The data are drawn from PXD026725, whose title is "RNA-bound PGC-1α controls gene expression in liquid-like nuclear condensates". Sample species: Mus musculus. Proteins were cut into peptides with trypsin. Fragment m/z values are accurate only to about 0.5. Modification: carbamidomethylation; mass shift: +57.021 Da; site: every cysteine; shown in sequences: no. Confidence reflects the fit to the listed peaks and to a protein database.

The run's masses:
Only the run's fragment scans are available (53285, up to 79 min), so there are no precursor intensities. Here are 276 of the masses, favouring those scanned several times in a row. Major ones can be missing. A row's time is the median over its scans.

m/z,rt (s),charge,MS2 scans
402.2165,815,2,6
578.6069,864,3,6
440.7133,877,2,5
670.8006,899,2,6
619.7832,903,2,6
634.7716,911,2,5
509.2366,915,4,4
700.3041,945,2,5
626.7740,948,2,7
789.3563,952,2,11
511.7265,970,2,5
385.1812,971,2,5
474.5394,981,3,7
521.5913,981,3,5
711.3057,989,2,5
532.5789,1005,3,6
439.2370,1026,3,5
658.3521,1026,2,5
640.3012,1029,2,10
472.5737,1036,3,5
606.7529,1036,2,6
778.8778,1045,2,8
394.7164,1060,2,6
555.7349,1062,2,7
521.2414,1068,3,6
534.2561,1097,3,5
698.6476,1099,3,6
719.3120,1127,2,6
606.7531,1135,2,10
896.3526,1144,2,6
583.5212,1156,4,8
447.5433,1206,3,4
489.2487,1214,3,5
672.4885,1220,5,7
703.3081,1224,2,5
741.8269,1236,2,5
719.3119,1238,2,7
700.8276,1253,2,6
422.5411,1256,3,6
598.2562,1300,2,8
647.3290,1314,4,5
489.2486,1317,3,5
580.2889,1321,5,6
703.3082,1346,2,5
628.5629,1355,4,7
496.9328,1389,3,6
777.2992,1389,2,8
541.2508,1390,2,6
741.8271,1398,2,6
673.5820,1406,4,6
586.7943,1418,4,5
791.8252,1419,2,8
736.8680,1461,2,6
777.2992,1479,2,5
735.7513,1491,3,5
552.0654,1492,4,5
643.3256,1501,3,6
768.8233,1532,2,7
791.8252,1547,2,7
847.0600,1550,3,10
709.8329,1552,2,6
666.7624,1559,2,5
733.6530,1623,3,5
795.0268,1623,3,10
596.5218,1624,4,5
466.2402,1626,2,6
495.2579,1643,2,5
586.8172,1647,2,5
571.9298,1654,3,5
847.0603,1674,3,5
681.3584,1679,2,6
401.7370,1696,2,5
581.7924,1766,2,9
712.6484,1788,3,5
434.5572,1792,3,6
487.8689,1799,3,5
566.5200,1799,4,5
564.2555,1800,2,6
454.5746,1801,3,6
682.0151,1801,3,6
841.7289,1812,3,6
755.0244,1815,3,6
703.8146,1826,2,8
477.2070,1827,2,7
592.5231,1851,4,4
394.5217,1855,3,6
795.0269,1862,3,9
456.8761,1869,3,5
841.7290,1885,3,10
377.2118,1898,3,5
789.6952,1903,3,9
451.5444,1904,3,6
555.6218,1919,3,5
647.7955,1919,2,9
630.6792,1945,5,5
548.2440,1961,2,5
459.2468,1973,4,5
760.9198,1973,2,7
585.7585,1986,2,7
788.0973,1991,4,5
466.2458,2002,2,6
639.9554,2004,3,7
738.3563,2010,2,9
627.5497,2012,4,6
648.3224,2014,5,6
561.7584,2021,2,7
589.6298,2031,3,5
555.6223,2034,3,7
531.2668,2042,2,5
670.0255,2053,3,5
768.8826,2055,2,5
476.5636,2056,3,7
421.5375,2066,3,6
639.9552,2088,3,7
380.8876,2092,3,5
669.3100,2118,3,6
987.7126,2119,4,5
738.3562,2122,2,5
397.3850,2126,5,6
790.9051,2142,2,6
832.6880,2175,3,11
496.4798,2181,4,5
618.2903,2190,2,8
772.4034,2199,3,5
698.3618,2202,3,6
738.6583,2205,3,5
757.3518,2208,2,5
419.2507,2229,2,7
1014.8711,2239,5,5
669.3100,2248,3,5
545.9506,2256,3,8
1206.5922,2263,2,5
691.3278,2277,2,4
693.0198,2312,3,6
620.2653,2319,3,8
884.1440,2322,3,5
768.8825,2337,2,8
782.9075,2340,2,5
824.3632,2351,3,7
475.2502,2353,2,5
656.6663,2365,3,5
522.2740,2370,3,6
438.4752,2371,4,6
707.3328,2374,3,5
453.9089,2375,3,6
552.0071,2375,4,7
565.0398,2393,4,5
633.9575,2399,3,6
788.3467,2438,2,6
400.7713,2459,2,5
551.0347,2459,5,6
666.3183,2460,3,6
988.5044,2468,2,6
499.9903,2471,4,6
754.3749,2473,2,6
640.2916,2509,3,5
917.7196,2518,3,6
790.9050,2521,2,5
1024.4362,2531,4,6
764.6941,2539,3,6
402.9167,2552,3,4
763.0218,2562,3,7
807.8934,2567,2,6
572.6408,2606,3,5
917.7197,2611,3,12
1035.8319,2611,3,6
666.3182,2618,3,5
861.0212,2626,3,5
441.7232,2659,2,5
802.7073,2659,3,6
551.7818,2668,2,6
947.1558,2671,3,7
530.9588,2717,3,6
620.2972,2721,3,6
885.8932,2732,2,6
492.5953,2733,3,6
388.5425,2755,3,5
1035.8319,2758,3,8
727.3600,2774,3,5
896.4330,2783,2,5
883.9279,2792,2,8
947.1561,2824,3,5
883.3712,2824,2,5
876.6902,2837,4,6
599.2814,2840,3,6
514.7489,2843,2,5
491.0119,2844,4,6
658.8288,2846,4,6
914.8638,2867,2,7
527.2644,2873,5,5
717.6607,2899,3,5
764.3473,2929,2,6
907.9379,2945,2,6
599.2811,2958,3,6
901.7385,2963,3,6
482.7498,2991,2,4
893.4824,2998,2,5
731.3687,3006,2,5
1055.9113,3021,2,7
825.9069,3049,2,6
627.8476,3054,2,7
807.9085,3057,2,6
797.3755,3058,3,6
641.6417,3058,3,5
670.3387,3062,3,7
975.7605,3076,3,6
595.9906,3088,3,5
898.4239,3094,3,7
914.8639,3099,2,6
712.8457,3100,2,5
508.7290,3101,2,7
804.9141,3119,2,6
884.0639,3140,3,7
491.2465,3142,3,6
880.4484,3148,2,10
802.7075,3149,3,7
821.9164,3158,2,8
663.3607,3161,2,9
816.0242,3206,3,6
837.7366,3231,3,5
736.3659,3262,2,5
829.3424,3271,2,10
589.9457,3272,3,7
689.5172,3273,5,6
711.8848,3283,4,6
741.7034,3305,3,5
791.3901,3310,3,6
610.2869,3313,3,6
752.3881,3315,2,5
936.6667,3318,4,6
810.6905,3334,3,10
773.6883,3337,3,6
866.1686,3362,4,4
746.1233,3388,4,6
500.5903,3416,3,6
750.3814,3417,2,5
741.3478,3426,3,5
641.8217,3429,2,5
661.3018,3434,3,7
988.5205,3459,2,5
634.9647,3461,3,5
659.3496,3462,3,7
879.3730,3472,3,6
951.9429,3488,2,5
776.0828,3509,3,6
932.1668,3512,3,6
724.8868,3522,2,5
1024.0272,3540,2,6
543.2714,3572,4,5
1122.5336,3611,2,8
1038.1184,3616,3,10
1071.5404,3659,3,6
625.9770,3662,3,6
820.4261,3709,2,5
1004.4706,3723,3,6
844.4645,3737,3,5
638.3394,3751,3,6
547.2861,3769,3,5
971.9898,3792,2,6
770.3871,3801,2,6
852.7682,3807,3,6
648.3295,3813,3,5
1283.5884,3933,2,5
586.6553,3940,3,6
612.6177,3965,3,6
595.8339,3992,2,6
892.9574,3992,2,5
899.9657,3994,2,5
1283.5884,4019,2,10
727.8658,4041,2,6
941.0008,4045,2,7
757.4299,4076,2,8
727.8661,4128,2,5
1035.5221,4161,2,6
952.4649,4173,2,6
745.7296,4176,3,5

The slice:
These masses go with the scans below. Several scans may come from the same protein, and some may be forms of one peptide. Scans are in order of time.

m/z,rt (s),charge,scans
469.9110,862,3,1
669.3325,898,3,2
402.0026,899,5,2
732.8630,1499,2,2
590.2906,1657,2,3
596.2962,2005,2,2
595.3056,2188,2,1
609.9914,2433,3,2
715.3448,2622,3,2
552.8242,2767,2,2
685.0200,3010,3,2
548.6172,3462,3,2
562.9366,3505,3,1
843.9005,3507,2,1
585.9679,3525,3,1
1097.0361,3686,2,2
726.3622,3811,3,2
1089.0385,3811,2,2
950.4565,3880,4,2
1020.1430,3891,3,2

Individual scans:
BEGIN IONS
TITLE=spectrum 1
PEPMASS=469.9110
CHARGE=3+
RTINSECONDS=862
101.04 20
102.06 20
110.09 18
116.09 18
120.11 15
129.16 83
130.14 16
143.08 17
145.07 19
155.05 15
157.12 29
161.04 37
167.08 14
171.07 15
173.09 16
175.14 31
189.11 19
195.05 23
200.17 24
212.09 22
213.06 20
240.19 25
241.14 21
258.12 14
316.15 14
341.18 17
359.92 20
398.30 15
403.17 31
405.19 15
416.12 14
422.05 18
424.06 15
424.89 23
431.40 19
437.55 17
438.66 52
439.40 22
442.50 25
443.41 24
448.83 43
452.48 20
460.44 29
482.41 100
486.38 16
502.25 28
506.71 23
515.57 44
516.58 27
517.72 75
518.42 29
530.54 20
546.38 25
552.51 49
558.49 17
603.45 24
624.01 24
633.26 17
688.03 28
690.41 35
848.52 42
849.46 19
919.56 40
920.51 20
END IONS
Ranked matches:
  TSTAQAGTSTAQKR (99%)
Source protein: Interferon-activable protein 204 (Ifi204, P0DOV2) (or a close relative)
Assignments: 157.12 is y1-H2O, 161.04 is a2, 171.07 is b2-H2O, 175.14 is y1, 189.11 is b2, 359.92 is b8(2+), 403.17 is b9(2+), 424.89 is y8(2+), 431.40 is y3, 460.44 is y9(2+), 502.25 is y4, 603.45 is y5, 690.41 is y6, 848.52 is y8, 849.46 is y8 13C, 919.56 is y9, 920.51 is y9 13C

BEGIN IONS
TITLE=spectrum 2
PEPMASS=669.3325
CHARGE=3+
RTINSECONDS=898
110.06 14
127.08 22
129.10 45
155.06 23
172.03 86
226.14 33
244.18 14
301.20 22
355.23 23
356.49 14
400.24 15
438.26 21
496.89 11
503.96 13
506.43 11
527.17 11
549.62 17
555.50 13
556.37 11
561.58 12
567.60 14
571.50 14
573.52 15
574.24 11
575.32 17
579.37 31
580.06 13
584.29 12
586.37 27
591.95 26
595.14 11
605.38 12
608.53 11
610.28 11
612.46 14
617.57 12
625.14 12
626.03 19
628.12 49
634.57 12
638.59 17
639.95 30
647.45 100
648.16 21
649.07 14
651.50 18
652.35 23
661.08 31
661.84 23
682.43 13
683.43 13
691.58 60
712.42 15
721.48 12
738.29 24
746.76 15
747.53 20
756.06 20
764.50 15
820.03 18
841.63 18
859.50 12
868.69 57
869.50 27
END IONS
Ranked matches:
  GNVPKEPAKEEDHHHGPK (99%)
Source protein: Interferon-activable protein 204 (Ifi204, P0DOV2)
Assignments: 110.06 is immonium H, 129.10 is y1-H2O, 155.06 is b2-NH3, 172.03 is b2, 226.14 is y2-H2O, 244.18 is y2, 301.20 is y3, 438.26 is y4, 575.32 is y5, 579.37 is y15(3+), 648.16 is b12(2+), 691.58 is y12(2+), 712.42 is y6, 756.06 is y13(2+), 820.03 is y14(2+), 868.69 is y15(2+)

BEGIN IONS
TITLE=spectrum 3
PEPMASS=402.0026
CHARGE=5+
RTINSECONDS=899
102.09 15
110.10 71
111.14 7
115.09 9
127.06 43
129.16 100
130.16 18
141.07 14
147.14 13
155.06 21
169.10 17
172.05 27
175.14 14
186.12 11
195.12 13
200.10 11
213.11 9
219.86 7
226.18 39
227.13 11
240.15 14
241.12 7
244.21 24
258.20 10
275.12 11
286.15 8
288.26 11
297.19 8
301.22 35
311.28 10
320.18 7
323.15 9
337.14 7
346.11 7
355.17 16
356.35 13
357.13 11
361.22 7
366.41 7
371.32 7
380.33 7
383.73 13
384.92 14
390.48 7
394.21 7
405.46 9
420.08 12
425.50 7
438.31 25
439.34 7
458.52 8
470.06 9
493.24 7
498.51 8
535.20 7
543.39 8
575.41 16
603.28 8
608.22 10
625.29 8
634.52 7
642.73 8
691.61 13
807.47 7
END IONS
The same neutral mass as scan 2, at another charge and at about the same time. Shared peaks include scan 2's b2, y2, y3, y4, y5 and y12(2+).
Ranked matches:
  GNVPKEPAKEEDHHHGPK (99%)
Source protein: Interferon-activable protein 204 (Ifi204, P0DOV2)
Assignments: 110.10 is immonium H, 129.16 is y1-H2O, 147.14 is y1, 155.06 is b2-NH3, 172.05 is b2, 219.86 is y4(2+), 226.18 is y2-H2O, 244.21 is y2, 288.26 is y5(2+), 301.22 is y3, 438.31 is y4, 439.34 is y4 13C, 543.39 is y9(2+), 575.41 is y5, 625.29 is b6, 691.61 is y12(2+)

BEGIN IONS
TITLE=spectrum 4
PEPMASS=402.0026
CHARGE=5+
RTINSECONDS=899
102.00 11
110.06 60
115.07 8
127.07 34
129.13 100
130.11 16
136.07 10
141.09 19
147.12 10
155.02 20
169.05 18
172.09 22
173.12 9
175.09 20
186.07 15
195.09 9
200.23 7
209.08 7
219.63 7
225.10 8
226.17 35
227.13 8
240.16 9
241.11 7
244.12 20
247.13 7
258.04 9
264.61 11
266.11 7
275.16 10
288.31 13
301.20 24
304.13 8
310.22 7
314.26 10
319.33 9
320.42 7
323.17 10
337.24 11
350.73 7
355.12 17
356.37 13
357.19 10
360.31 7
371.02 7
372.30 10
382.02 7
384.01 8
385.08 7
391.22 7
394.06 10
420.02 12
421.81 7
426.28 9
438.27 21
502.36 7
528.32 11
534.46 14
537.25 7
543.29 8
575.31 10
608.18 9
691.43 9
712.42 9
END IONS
The same precursor as scan 3 and at about the same time. The peaks in common include scan 3's y2, y3, y4, y4(2+), y5, y5(2+), y9(2+) and y12(2+).
Ranked matches:
  GNVPKEPAKEEDHHHGPK (99%)
Source protein: Interferon-activable protein 204 (Ifi204, P0DOV2)
Assignments: 110.06 is immonium H, 129.13 is y1-H2O, 147.12 is y1, 155.02 is b2-NH3, 172.09 is b2, 219.63 is y4(2+), 226.17 is y2-H2O, 244.12 is y2, 288.31 is y5(2+), 301.20 is y3, 438.27 is y4, 543.29 is y9(2+), 575.31 is y5, 691.43 is y12(2+), 712.42 is y6

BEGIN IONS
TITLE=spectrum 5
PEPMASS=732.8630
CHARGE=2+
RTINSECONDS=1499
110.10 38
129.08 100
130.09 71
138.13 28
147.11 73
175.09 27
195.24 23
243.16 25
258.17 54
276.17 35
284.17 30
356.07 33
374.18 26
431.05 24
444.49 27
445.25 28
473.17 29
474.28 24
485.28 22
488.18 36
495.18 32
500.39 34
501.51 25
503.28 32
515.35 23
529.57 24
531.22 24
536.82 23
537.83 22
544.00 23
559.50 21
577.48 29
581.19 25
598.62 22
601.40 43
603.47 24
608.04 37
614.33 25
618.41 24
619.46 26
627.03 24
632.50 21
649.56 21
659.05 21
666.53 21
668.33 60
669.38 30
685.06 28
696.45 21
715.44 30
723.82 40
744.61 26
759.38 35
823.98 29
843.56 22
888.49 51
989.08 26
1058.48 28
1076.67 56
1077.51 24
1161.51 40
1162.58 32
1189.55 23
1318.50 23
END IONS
Ranked matches:
  ERSEVTGETSLEK (99%)
Source protein: Interferon-activable protein 204 (Ifi204, P0DOV2) (or a close relative)
Assignments: 129.08 is y1-H2O, 147.11 is y1, 258.17 is a2, 276.17 is y2, 485.28 is b4-NH3, 577.48 is y5, 601.40 is b5, 668.33 is y12(2+), 723.82 is prec-H2O(2+), 759.38 is b7, 888.49 is b8, 1058.48 is b10-H2O, 1076.67 is b10, 1077.51 is b10 13C, 1189.55 is b11

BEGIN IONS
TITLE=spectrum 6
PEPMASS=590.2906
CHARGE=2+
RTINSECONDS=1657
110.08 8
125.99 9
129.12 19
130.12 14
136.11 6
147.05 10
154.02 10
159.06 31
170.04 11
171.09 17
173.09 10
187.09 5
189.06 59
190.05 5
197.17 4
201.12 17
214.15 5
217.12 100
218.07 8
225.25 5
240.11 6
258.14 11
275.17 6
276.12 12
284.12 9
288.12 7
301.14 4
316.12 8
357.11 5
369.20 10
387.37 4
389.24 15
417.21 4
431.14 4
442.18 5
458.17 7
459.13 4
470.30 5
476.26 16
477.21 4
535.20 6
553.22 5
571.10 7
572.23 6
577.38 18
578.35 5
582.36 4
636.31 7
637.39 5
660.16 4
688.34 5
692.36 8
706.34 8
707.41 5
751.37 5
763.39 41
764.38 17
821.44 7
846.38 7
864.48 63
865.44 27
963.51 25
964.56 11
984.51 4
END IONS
Against scan 5, this peptide measures about 285.14 Da lighter. Recurring here: scan 5's y1, y2 and y5. Moved by the same mass: scan 5's b5 to 316.12 (b3 here).
Ranked matches:
  SEVTGETSLEK (99%)
Source protein: Interferon-activable protein 204 (Ifi204, P0DOV2) (or a close relative)
Assignments: 129.12 is y1-H2O, 147.05 is y1, 189.06 is a2, 217.12 is b2, 258.14 is y2-H2O, 276.12 is y2, 288.12 is a3, 316.12 is b3, 389.24 is y3, 417.21 is b4, 458.17 is y4-H2O, 476.26 is y4, 477.21 is y4 13C, 577.38 is y5, 578.35 is y5 13C, 688.34 is y6-H2O, 706.34 is y6, 707.41 is y6 13C, 763.39 is y7, 764.38 is y7 13C, 846.38 is y8-H2O, 864.48 is y8, 865.44 is y8 13C, 963.51 is y9, 964.56 is y9 13C

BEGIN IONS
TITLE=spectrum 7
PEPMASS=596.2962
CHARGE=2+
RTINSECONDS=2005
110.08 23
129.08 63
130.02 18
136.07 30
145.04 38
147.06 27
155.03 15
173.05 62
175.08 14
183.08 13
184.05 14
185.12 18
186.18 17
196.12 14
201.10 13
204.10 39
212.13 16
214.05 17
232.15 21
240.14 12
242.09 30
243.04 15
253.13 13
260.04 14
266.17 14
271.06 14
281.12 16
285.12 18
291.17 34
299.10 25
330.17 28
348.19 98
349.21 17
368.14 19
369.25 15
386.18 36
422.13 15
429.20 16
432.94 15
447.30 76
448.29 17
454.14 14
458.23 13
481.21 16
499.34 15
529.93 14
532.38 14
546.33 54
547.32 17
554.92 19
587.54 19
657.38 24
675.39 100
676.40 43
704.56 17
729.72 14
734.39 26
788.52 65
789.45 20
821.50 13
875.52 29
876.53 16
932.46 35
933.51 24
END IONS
Ranked matches:
  DGSGSIEVVGSGK (99%)
Source protein: Interferon-activable protein 204 (Ifi204, P0DOV2)
Assignments: 129.08 is y1-H2O, 145.04 is a2, 147.06 is y1, 155.03 is b2-H2O, 173.05 is b2, 204.10 is y2, 232.15 is a3, 242.09 is b3-H2O, 260.04 is b3, 291.17 is y3, 299.10 is b4-H2O, 330.17 is y4-H2O, 348.19 is y4, 386.18 is b5-H2O, 447.30 is y5, 448.29 is y5 13C, 546.33 is y6, 547.32 is y6 13C, 587.54 is prec-H2O(2+), 657.38 is y7-H2O, 675.39 is y7, 676.40 is y7 13C, 788.52 is y8, 789.45 is y8 13C, 875.52 is y9, 876.53 is y9 13C, 932.46 is y10, 933.51 is y10 13C

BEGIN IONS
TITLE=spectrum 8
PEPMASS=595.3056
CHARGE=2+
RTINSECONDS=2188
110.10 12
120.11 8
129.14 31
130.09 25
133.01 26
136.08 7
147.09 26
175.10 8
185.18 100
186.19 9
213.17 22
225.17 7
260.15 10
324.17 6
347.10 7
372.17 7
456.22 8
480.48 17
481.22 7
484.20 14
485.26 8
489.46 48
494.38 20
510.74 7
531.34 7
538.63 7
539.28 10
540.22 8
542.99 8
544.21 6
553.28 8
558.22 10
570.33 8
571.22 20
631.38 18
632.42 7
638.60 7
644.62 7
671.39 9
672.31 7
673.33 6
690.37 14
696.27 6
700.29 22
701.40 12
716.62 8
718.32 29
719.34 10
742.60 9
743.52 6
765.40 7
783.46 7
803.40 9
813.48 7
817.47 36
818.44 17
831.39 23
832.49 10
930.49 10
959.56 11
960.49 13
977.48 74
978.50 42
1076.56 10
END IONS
Ranked matches:
  LVCGEHSFIK (99%)
Source protein: Interferon-activable protein 204 (Ifi204, P0DOV2)
Assignments: 110.10 is immonium H, 120.11 is immonium F, 129.14 is y1-H2O, 147.09 is y1, 185.18 is a2, 213.17 is b2, 260.15 is y2, 489.46 is y8(2+), 494.38 is y4, 531.34 is a5, 631.38 is y5, 632.42 is y5 13C, 696.27 is b6, 765.40 is b7-H2O, 783.46 is b7, 817.47 is y7, 818.44 is y7 13C, 930.49 is b8, 959.56 is y8-H2O, 960.49 is y8-NH3, 977.48 is y8, 978.50 is y8 13C, 1076.56 is y9

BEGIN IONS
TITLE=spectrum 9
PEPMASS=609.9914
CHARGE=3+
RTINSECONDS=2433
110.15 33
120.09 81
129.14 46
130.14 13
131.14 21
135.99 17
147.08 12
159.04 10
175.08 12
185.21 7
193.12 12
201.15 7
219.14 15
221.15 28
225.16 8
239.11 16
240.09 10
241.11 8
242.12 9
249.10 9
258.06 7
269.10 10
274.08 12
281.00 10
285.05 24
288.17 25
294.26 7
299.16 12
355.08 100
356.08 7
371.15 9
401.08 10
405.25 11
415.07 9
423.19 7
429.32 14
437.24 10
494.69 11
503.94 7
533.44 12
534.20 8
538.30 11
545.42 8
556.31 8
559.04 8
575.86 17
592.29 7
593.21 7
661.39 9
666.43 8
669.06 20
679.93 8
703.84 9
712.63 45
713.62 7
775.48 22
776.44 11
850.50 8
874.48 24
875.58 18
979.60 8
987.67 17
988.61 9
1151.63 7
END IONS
Ranked matches:
  GTFVSGEYLVNKKTER (99%)
Source protein: Interferon-activable protein 204 (Ifi204, P0DOV2)
Assignments: 120.09 is immonium F, 131.14 is a2, 135.99 is immonium Y, 159.04 is b2, 175.08 is y1, 288.17 is b3-H2O, 405.25 is y3 or b4, 494.69 is y8(2+), 533.44 is y4, 661.39 is y5, 669.06 is y11(2+), 712.63 is y12(2+) or b13(2+), 775.48 is y6, 776.44 is y6 13C, 874.48 is y7, 987.67 is y8, 988.61 is y8 13C

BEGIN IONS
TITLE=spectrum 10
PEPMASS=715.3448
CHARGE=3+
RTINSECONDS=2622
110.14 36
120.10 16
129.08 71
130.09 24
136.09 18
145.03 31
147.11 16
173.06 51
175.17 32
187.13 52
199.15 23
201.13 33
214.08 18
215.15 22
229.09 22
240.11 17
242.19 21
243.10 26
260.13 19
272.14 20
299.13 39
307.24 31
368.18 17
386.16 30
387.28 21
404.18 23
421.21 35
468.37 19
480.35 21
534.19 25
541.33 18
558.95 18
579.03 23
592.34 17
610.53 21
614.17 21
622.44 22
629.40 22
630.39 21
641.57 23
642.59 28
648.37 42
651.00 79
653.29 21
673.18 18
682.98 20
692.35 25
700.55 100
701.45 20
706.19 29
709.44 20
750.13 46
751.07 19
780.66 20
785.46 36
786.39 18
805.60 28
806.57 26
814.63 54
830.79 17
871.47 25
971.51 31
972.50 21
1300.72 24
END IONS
Against scan 7, this peptide measures about 952.43 Da heavier. The peaks in common include scan 7's b2, b3 and y1. Moved by the same mass: scan 7's y4 to 1300.72 (y11 here).
Ranked matches:
  DGSGSIEVVGSGKWHNINCK (99%)
Source protein: Interferon-activable protein 204 (Ifi204, P0DOV2)
Assignments: 110.14 is immonium H, 129.08 is y1-H2O, 145.03 is a2, 147.11 is y1, 173.06 is b2, 242.19 is b3-H2O, 260.13 is b3, 299.13 is b4-H2O, 307.24 is y2, 386.16 is b5-H2O, 404.18 is b5, 421.21 is y3, 534.19 is y4, 579.03 is y9(2+) or b13-NH3(2+), 622.44 is y10(2+), 648.37 is y5, 651.00 is y11(2+), 700.55 is y12(2+), 709.44 is prec-H2O(3+), 750.13 is y13(2+), 785.46 is y6, 786.39 is y6 13C, 814.63 is y14(2+), 971.51 is y7, 972.50 is y7 13C, 1300.72 is y11

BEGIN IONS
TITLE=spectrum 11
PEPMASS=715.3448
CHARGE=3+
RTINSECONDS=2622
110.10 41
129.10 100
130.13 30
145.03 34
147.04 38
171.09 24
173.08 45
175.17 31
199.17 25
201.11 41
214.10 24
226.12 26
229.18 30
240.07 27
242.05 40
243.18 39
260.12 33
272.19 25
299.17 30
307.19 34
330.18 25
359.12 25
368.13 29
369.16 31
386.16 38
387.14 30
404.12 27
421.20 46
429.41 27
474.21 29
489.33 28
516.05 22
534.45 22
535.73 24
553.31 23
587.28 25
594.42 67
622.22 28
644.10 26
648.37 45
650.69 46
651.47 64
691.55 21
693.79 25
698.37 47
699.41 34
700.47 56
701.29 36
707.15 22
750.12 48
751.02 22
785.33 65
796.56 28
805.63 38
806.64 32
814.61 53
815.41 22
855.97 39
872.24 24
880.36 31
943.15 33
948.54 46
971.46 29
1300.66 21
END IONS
The same precursor as scan 10 and at about the same time. Shared peaks include scan 10's y6, y7, y10(2+), y11, y11(2+), y12(2+), y13(2+) and y14(2+).
Ranked matches:
  DGSGSIEVVGSGKWHNINCK (99%)
Source protein: Interferon-activable protein 204 (Ifi204, P0DOV2)
Assignments: 110.10 is immonium H, 129.10 is y1-H2O, 145.03 is a2, 147.04 is y1, 173.08 is b2, 242.05 is b3-H2O, 260.12 is b3, 307.19 is y2, 386.16 is b5-H2O, 404.12 is b5, 421.20 is y3, 489.33 is a6, 534.45 is y4, 587.28 is b13(2+), 622.22 is y10(2+), 648.37 is y5, 650.69 is y11(2+), 691.55 is y12-H2O(2+), 700.47 is y12(2+), 750.12 is y13(2+), 785.33 is y6, 814.61 is y14(2+), 943.15 is y17(2+), 971.46 is y7, 1300.66 is y11

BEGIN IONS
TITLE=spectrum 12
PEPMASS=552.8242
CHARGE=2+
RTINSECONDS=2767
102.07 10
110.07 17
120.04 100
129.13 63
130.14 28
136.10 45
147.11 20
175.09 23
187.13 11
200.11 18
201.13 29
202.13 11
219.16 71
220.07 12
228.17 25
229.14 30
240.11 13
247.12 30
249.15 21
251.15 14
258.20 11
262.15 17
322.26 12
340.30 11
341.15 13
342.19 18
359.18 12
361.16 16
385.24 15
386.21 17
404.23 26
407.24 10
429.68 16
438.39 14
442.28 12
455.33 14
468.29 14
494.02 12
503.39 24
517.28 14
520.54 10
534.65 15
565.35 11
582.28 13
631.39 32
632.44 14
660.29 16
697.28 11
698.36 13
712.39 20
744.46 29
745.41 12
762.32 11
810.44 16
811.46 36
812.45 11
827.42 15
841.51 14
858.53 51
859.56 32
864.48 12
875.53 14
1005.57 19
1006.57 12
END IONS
Ranked matches:
  VFNINLKEK (99%)
Source protein: Interferon-activable protein 204 (Ifi204, P0DOV2) (or a close relative)
Assignments: 120.04 is immonium F, 129.13 is y1-H2O, 147.11 is y1, 219.16 is a2, 229.14 is b2-H2O, 247.12 is b2, 361.16 is b3, 386.21 is y3-H2O, 404.23 is y3, 503.39 is y8(2+), 517.28 is y4, 631.39 is y5, 632.44 is y5 13C, 744.46 is y6, 745.41 is y6 13C, 811.46 is b7-H2O, 841.51 is y7-NH3, 858.53 is y7, 859.56 is y7 13C, 1005.57 is y8, 1006.57 is y8 13C

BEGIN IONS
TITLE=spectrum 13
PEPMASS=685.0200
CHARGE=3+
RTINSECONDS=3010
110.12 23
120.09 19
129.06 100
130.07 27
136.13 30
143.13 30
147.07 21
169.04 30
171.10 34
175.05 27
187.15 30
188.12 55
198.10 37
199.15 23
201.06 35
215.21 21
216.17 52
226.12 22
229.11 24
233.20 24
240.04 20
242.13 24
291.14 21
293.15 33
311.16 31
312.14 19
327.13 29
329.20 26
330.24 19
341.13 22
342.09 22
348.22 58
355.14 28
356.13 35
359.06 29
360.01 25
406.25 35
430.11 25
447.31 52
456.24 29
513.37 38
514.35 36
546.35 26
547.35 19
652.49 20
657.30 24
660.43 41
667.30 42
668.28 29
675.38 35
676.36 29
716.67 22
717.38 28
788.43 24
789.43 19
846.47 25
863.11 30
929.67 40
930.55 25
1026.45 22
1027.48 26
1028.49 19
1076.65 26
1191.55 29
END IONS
Against scan 7, the neutral mass is about 861.46 Da heavier. The peaks in common include scan 7's y1, y3, y4, y5, y6, y7 and y8.
Ranked matches:
  NTIYEIKDGSGSIEVVGSGK (99%)
Source protein: Interferon-activable protein 204 (Ifi204, P0DOV2)
Assignments: 129.06 is y1-H2O, 136.13 is immonium Y, 147.07 is y1, 187.15 is y2-NH3, 188.12 is a2, 198.10 is b2-H2O, 216.17 is b2, 291.14 is y3, 311.16 is b3-H2O or b5(2+), 329.20 is b3, 348.22 is y4, 447.31 is y5, 546.35 is y6, 657.30 is y7-H2O, 660.43 is y14(2+), 675.38 is y7, 717.38 is b6-NH3 or y15(2+), 788.43 is y8, 863.11 is y17(2+), 1076.65 is y12, 1191.55 is y13

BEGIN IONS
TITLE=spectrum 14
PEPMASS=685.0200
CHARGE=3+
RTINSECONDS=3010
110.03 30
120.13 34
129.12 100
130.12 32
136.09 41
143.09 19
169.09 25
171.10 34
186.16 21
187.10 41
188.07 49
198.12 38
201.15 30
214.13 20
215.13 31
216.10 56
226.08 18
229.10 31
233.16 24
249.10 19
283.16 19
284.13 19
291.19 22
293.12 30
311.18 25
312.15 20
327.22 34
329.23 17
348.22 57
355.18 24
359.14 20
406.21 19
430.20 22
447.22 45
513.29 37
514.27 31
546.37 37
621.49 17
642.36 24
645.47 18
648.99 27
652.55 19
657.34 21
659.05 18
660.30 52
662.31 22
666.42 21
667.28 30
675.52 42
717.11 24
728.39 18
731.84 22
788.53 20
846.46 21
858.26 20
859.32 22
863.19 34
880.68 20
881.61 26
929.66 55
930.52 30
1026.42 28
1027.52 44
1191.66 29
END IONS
Same precursor as scan 13 and at about the same time. The peaks in common include that scan's y4, y5, y6, y7, y8, y13, y14(2+) and y17(2+).
Ranked matches:
  NTIYEIKDGSGSIEVVGSGK (99%)
Source protein: Interferon-activable protein 204 (Ifi204, P0DOV2)
Assignments: 129.12 is y1-H2O, 136.09 is immonium Y, 186.16 is y2-H2O, 188.07 is a2, 198.12 is b2-H2O, 216.10 is b2, 291.19 is y3, 311.18 is b3-H2O or b5(2+), 329.23 is b3, 348.22 is y4, 447.22 is y5, 546.37 is y6, 657.34 is y7-H2O, 660.30 is y14(2+), 675.52 is y7, 717.11 is y15(2+), 788.53 is y8, 863.19 is y17(2+), 1191.66 is y13

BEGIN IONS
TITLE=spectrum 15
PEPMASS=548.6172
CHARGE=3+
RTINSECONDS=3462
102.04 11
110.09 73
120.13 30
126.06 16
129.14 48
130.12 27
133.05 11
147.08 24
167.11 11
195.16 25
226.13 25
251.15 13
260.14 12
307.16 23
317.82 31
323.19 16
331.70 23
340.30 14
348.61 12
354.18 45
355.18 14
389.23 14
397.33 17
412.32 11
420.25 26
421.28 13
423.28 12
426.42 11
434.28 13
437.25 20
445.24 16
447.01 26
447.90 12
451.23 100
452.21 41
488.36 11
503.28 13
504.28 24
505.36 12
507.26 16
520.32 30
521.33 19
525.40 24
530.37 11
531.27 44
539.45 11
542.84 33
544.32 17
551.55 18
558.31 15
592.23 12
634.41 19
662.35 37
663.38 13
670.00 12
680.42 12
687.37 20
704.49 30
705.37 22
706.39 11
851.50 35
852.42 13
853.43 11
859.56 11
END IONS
Ranked matches:
  EGDKLHLFCFHLK (99%)
Source protein: Interferon-activable protein 204 (Ifi204, P0DOV2) (or a close relative)
Assignments: 102.04 is a1, 110.09 is immonium H, 120.13 is immonium F, 129.14 is y1-H2O, 147.08 is y1, 260.14 is y2, 397.33 is y3 or b7(2+), 426.42 is y6(2+), 542.84 is prec-H2O(3+), 544.32 is y4, 551.55 is y8(2+), 680.42 is b6, 687.37 is y5-NH3, 704.49 is y5, 851.50 is y6, 852.42 is y6 13C

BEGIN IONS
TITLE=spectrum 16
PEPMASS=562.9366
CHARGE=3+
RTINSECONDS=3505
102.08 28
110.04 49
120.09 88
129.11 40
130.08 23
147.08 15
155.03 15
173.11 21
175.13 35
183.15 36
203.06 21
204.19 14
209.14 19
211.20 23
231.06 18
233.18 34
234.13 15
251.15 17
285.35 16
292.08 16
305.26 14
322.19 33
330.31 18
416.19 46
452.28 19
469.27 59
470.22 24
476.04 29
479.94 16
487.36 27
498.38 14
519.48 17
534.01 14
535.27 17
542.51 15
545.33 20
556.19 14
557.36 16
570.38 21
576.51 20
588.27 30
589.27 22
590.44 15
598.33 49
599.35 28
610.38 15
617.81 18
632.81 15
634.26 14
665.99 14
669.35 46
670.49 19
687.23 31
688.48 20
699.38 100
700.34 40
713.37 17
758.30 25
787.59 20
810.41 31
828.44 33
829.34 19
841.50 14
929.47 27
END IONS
Ranked matches:
  MFHATVATETEFFR (99%)
Source protein: Interferon-activable protein 204 (Ifi204, P0DOV2) (or a close relative)
Assignments: 110.04 is immonium H, 120.09 is immonium F, 175.13 is y1, 251.15 is a2, 322.19 is y2, 416.19 is b3, 452.28 is y3-NH3, 469.27 is y3, 470.22 is y3 13C, 487.36 is b4, 545.33 is b10(2+), 588.27 is b5, 598.33 is y4, 669.35 is b6-H2O, 670.49 is b6-H2O 13C, 687.23 is b6, 699.38 is y5, 700.34 is y5 13C, 758.30 is b7, 810.41 is y6-H2O, 828.44 is y6, 829.34 is y6 13C, 929.47 is y7

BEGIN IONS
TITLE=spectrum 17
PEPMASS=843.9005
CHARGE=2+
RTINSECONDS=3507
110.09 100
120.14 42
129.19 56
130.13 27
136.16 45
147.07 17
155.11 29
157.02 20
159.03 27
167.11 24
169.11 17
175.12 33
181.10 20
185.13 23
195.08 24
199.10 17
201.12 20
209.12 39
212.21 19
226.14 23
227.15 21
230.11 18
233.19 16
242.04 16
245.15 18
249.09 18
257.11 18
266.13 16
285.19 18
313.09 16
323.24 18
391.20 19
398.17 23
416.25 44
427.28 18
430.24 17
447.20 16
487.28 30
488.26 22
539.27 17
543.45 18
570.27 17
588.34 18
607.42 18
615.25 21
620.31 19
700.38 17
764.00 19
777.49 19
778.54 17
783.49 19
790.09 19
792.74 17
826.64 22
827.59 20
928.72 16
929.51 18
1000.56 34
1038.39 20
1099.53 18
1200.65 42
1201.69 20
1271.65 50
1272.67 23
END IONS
The same neutral mass as scan 16, in a different charge state and at about the same time. Shared peaks include scan 16's b3, b4, b5, y1 and y7.
Ranked matches:
  MFHATVATETEFFR (99%)
Source protein: Interferon-activable protein 204 (Ifi204, P0DOV2) (or a close relative)
Assignments: 110.09 is immonium H, 120.14 is immonium F, 175.12 is y1, 398.17 is b3-H2O, 416.25 is b3, 487.28 is b4, 570.27 is b5-H2O, 588.34 is b5, 929.51 is y7, 1000.56 is y8, 1099.53 is y9, 1200.65 is y10, 1201.69 is y10 13C, 1271.65 is y11, 1272.67 is y11 13C

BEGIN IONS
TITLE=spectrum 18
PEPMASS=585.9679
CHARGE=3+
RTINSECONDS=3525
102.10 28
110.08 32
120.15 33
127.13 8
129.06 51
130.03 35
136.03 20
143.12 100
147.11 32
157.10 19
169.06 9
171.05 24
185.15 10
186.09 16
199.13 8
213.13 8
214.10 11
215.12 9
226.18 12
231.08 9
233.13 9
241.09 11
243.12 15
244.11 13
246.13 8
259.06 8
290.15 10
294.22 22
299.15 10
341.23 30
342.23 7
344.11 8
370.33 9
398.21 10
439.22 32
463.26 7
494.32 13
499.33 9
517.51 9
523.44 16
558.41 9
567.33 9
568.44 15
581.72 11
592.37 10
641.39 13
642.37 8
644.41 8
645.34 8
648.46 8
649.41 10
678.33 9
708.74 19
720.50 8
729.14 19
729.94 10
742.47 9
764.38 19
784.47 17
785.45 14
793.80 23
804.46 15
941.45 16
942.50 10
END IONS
Ranked matches:
  GLECINKHYFSLFK (99%)
Source protein: Interferon-activable protein 204 (Ifi204, P0DOV2) (or a close relative)
Assignments: 110.08 is immonium H, 120.15 is immonium F, 129.06 is y1-H2O, 136.03 is immonium Y, 143.12 is a2, 147.11 is y1, 171.05 is b2, 294.22 is y2, 344.11 is b6(2+), 494.32 is y4, 558.41 is b9(2+), 592.37 is y9(2+), 641.39 is y5, 729.14 is y11(2+), 804.46 is y6, 941.45 is y7, 942.50 is y7 13C

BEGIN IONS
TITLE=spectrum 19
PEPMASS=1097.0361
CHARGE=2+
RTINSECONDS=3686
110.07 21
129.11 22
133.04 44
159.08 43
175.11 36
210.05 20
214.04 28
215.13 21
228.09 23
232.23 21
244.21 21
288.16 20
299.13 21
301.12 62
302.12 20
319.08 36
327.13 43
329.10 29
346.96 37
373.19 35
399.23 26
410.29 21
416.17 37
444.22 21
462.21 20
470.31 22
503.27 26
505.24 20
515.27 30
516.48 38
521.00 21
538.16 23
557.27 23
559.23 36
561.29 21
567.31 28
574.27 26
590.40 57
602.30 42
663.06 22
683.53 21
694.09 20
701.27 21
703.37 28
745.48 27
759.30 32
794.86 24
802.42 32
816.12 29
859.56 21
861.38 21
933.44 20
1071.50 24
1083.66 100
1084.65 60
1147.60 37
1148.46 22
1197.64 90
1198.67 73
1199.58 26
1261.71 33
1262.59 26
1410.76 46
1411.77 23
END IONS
Ranked matches:
  ASCVSDVNVNPTM[+15.9949]VISNTLR (99%)
Source protein: Interferon-activable protein 204 (Ifi204, P0DOV2)
Assignments: 159.08 is b2, 175.11 is y1, 288.16 is y2, 301.12 is b3-H2O, 319.08 is b3, 503.27 is y4, 505.24 is b5, 574.27 is y10(2+), 590.40 is y5, 602.30 is b6-H2O, 701.27 is b7-H2O, 703.37 is y6, 802.42 is y7, 1147.60 is y10, 1148.46 is y10 13C, 1261.71 is y11, 1262.59 is y11 13C

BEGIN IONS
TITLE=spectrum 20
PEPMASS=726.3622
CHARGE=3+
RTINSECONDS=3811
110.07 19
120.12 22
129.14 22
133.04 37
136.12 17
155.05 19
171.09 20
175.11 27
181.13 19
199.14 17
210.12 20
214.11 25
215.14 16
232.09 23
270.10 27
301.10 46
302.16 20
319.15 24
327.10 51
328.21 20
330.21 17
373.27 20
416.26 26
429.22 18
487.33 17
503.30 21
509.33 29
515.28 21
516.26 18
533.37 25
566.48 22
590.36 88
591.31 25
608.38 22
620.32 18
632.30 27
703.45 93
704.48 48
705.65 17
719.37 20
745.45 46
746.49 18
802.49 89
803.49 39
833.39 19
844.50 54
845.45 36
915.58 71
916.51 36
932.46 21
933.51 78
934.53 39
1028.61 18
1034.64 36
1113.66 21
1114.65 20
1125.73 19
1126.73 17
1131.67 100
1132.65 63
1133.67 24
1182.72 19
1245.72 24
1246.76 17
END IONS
Compared with scan 19, this peptide measures about 15.99 Da lighter. Recurring here: that scan's b3, y1, y4, y5, y6 and y7. Moved by the same mass, divided by the ion's charge: that scan's y10 to 1131.67, y10(2+) to 566.48, y11 to 1245.72.
Ranked matches:
  ASCVSDVNVNPTMVISNTLR (99%)
Source protein: Interferon-activable protein 204 (Ifi204, P0DOV2)
Assignments: 175.11 is y1, 301.10 is b3-H2O, 319.15 is b3, 487.33 is b5-H2O, 503.30 is y4, 566.48 is y10(2+), 590.36 is y5, 591.31 is y5 13C, 620.32 is b6, 703.45 is y6, 704.48 is y6 13C, 719.37 is b7, 802.49 is y7, 803.49 is y7 13C, 833.39 is b8, 915.58 is y8-H2O, 916.51 is y8-H2O 13C, 932.46 is b9, 933.51 is y8, 934.53 is y8 13C, 1034.64 is y9, 1113.66 is y10-H2O, 1131.67 is y10, 1132.65 is y10 13C, 1245.72 is y11, 1246.76 is y11 13C

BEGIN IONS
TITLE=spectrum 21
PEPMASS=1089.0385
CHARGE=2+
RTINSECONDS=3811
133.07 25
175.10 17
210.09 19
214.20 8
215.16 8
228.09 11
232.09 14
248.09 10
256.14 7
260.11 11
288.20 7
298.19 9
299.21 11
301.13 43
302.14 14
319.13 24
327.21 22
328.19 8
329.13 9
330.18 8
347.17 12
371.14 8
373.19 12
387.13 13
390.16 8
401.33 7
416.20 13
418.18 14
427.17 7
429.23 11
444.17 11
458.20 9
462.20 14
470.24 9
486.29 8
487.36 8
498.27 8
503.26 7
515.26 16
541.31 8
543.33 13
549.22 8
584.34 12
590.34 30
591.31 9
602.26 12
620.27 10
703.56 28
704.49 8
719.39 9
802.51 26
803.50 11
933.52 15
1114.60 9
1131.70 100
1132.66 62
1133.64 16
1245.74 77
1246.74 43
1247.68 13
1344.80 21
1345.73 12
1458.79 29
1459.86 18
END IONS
Same neutral mass as scan 20, at another charge and at about the same time. Shared peaks include that scan's y1, y4, y5, y6, y7, y8, y10 and y11.
Ranked matches:
  ASCVSDVNVNPTMVISNTLR (99%)
Source protein: Interferon-activable protein 204 (Ifi204, P0DOV2)
Assignments: 175.10 is y1, 288.20 is y2, 301.13 is b3-H2O, 319.13 is b3, 390.16 is a4, 418.18 is b4, 486.29 is y4-NH3, 503.26 is y4, 590.34 is y5, 591.31 is y5 13C, 602.26 is b6-H2O, 620.27 is b6, 703.56 is y6, 704.49 is y6 13C, 719.39 is b7, 802.51 is y7, 803.50 is y7 13C, 933.52 is y8, 1114.60 is y10-NH3, 1131.70 is y10, 1132.66 is y10 13C, 1245.74 is y11, 1246.74 is y11 13C, 1344.80 is y12, 1345.73 is y12 13C, 1458.79 is y13, 1459.86 is y13 13C

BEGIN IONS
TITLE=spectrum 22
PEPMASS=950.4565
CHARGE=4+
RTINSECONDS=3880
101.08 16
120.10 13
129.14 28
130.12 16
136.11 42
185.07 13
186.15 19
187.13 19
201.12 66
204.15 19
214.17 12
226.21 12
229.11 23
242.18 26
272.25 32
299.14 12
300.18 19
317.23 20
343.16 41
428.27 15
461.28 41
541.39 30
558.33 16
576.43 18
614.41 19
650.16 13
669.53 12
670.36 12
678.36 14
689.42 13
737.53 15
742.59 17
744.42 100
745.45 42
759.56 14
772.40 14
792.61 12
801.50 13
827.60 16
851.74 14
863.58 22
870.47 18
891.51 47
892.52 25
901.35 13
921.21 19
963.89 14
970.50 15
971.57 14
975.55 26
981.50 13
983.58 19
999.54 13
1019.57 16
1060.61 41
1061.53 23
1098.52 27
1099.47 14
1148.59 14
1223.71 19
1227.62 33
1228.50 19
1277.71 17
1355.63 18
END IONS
Ranked matches:
  DLNLERDNQEQYTTIQIANMMEEKFPADSGLGK (99%)
Source protein: Interferon-activable protein 204 (Ifi204, P0DOV2) (or a close relative)
Assignments: 120.10 is immonium F, 129.14 is y1-H2O, 136.11 is immonium Y, 186.15 is y2-H2O, 187.13 is y2-NH3, 201.12 is a2, 204.15 is y2, 229.11 is b2, 300.18 is y3-NH3, 317.23 is y3, 343.16 is b3, 428.27 is a4, 461.28 is y5, 558.33 is y6-H2O, 576.43 is y6, 614.41 is b10(2+), 678.36 is b11(2+), 744.42 is y8, 745.45 is y8 13C, 827.60 is y15(2+), 891.51 is y9, 892.52 is y9 13C, 901.35 is y24(3+), 970.50 is b8, 981.50 is b16(2+), 983.58 is y18(2+), 1019.57 is y10, 1098.52 is b9, 1099.47 is b9 13C, 1148.59 is y11, 1227.62 is b10, 1228.50 is b10 13C, 1277.71 is y12, 1355.63 is b11

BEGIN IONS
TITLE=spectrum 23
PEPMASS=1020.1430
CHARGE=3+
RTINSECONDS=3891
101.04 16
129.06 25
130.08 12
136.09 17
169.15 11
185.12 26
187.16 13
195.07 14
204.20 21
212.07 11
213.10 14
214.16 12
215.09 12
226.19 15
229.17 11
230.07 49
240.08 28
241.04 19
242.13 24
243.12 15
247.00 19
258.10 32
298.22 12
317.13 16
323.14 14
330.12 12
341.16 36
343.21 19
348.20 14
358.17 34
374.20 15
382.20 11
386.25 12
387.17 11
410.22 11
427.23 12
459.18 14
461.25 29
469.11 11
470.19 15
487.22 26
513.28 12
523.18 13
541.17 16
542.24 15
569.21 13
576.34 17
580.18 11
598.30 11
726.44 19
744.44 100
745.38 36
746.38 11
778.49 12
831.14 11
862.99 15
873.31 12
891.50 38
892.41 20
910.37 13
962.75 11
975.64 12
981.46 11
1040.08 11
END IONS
Relative to scan 22, the neutral mass is about 740.39 Da lighter. Shared peaks include that scan's y2, y3, y5, y6, y8 and y9. Moved by the same mass: scan 22's b8 to 230.07 (b2 here), b9 to 358.17 (b3 here), b10 to 487.22 (b4 here).
Ranked matches:
  DNQEQYTTIQIANMMEEKFPADSGLGK (99%)
Source protein: Interferon-activable protein 204 (Ifi204, P0DOV2) (or a close relative)
Assignments: 136.09 is immonium Y, 187.16 is y2-NH3, 204.20 is y2, 212.07 is b2-H2O, 213.10 is b2-NH3, 230.07 is b2, 317.13 is y3, 330.12 is a3, 341.16 is b3-NH3, 358.17 is b3, 374.20 is y4, 459.18 is a4, 461.25 is y5, 470.19 is b4-NH3, 487.22 is b4, 576.34 is y6, 726.44 is y8-H2O, 744.44 is y8, 745.38 is y8 13C, 862.99 is y16(2+), 891.50 is y9, 892.41 is y9 13C, 1040.08 is y19(2+)

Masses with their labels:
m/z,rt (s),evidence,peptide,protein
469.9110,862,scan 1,TSTAQAGTSTAQKR,Ifi204 (or a close relative)
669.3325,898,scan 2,GNVPKEPAKEEDHHHGPK,Ifi204
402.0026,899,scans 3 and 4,GNVPKEPAKEEDHHHGPK,Ifi204
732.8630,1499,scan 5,ERSEVTGETSLEK,Ifi204 (or a close relative)
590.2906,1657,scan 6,SEVTGETSLEK,Ifi204 (or a close relative)
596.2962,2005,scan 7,DGSGSIEVVGSGK,Ifi204
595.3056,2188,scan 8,LVCGEHSFIK,Ifi204
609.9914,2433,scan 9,GTFVSGEYLVNKKTER,Ifi204
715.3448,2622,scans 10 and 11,DGSGSIEVVGSGKWHNINCK,Ifi204
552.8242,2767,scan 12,VFNINLKEK,Ifi204 (or a close relative)
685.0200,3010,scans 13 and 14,NTIYEIKDGSGSIEVVGSGK,Ifi204
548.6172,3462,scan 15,EGDKLHLFCFHLK,Ifi204 (or a close relative)
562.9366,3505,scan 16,MFHATVATETEFFR,Ifi204 (or a close relative)
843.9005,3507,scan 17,MFHATVATETEFFR,Ifi204 (or a close relative)
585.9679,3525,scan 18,GLECINKHYFSLFK,Ifi204 (or a close relative)
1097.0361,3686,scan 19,ASCVSDVNVNPTM[+15.9949]VISNTLR,Ifi204
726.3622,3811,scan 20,ASCVSDVNVNPTMVISNTLR,Ifi204
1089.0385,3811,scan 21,ASCVSDVNVNPTMVISNTLR,Ifi204
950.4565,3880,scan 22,DLNLERDNQEQYTTIQIANMMEEKFPADSGLGK,Ifi204 (or a close relative)
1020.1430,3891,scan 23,DNQEQYTTIQIANMMEEKFPADSGLGK,Ifi204 (or a close relative)

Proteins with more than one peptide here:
- Scans 1, 2, 3, 4, 5, 6, 7, 8, 9, 10, 11, 12, 13, 14, 15, 16, 17, 18, 19, 20, 21, 22 and 23: 16 peptides of Interferon-activable protein 204 (Ifi204, P0DOV2). These scans cover residues 13-26, 32-64, 85-97, 143-156, 268-276, 355-394, 402-411, 416-433, 454-467, 502-521 and 539-554 of its 619 residues. 9 of the peptides could also come from a close relative.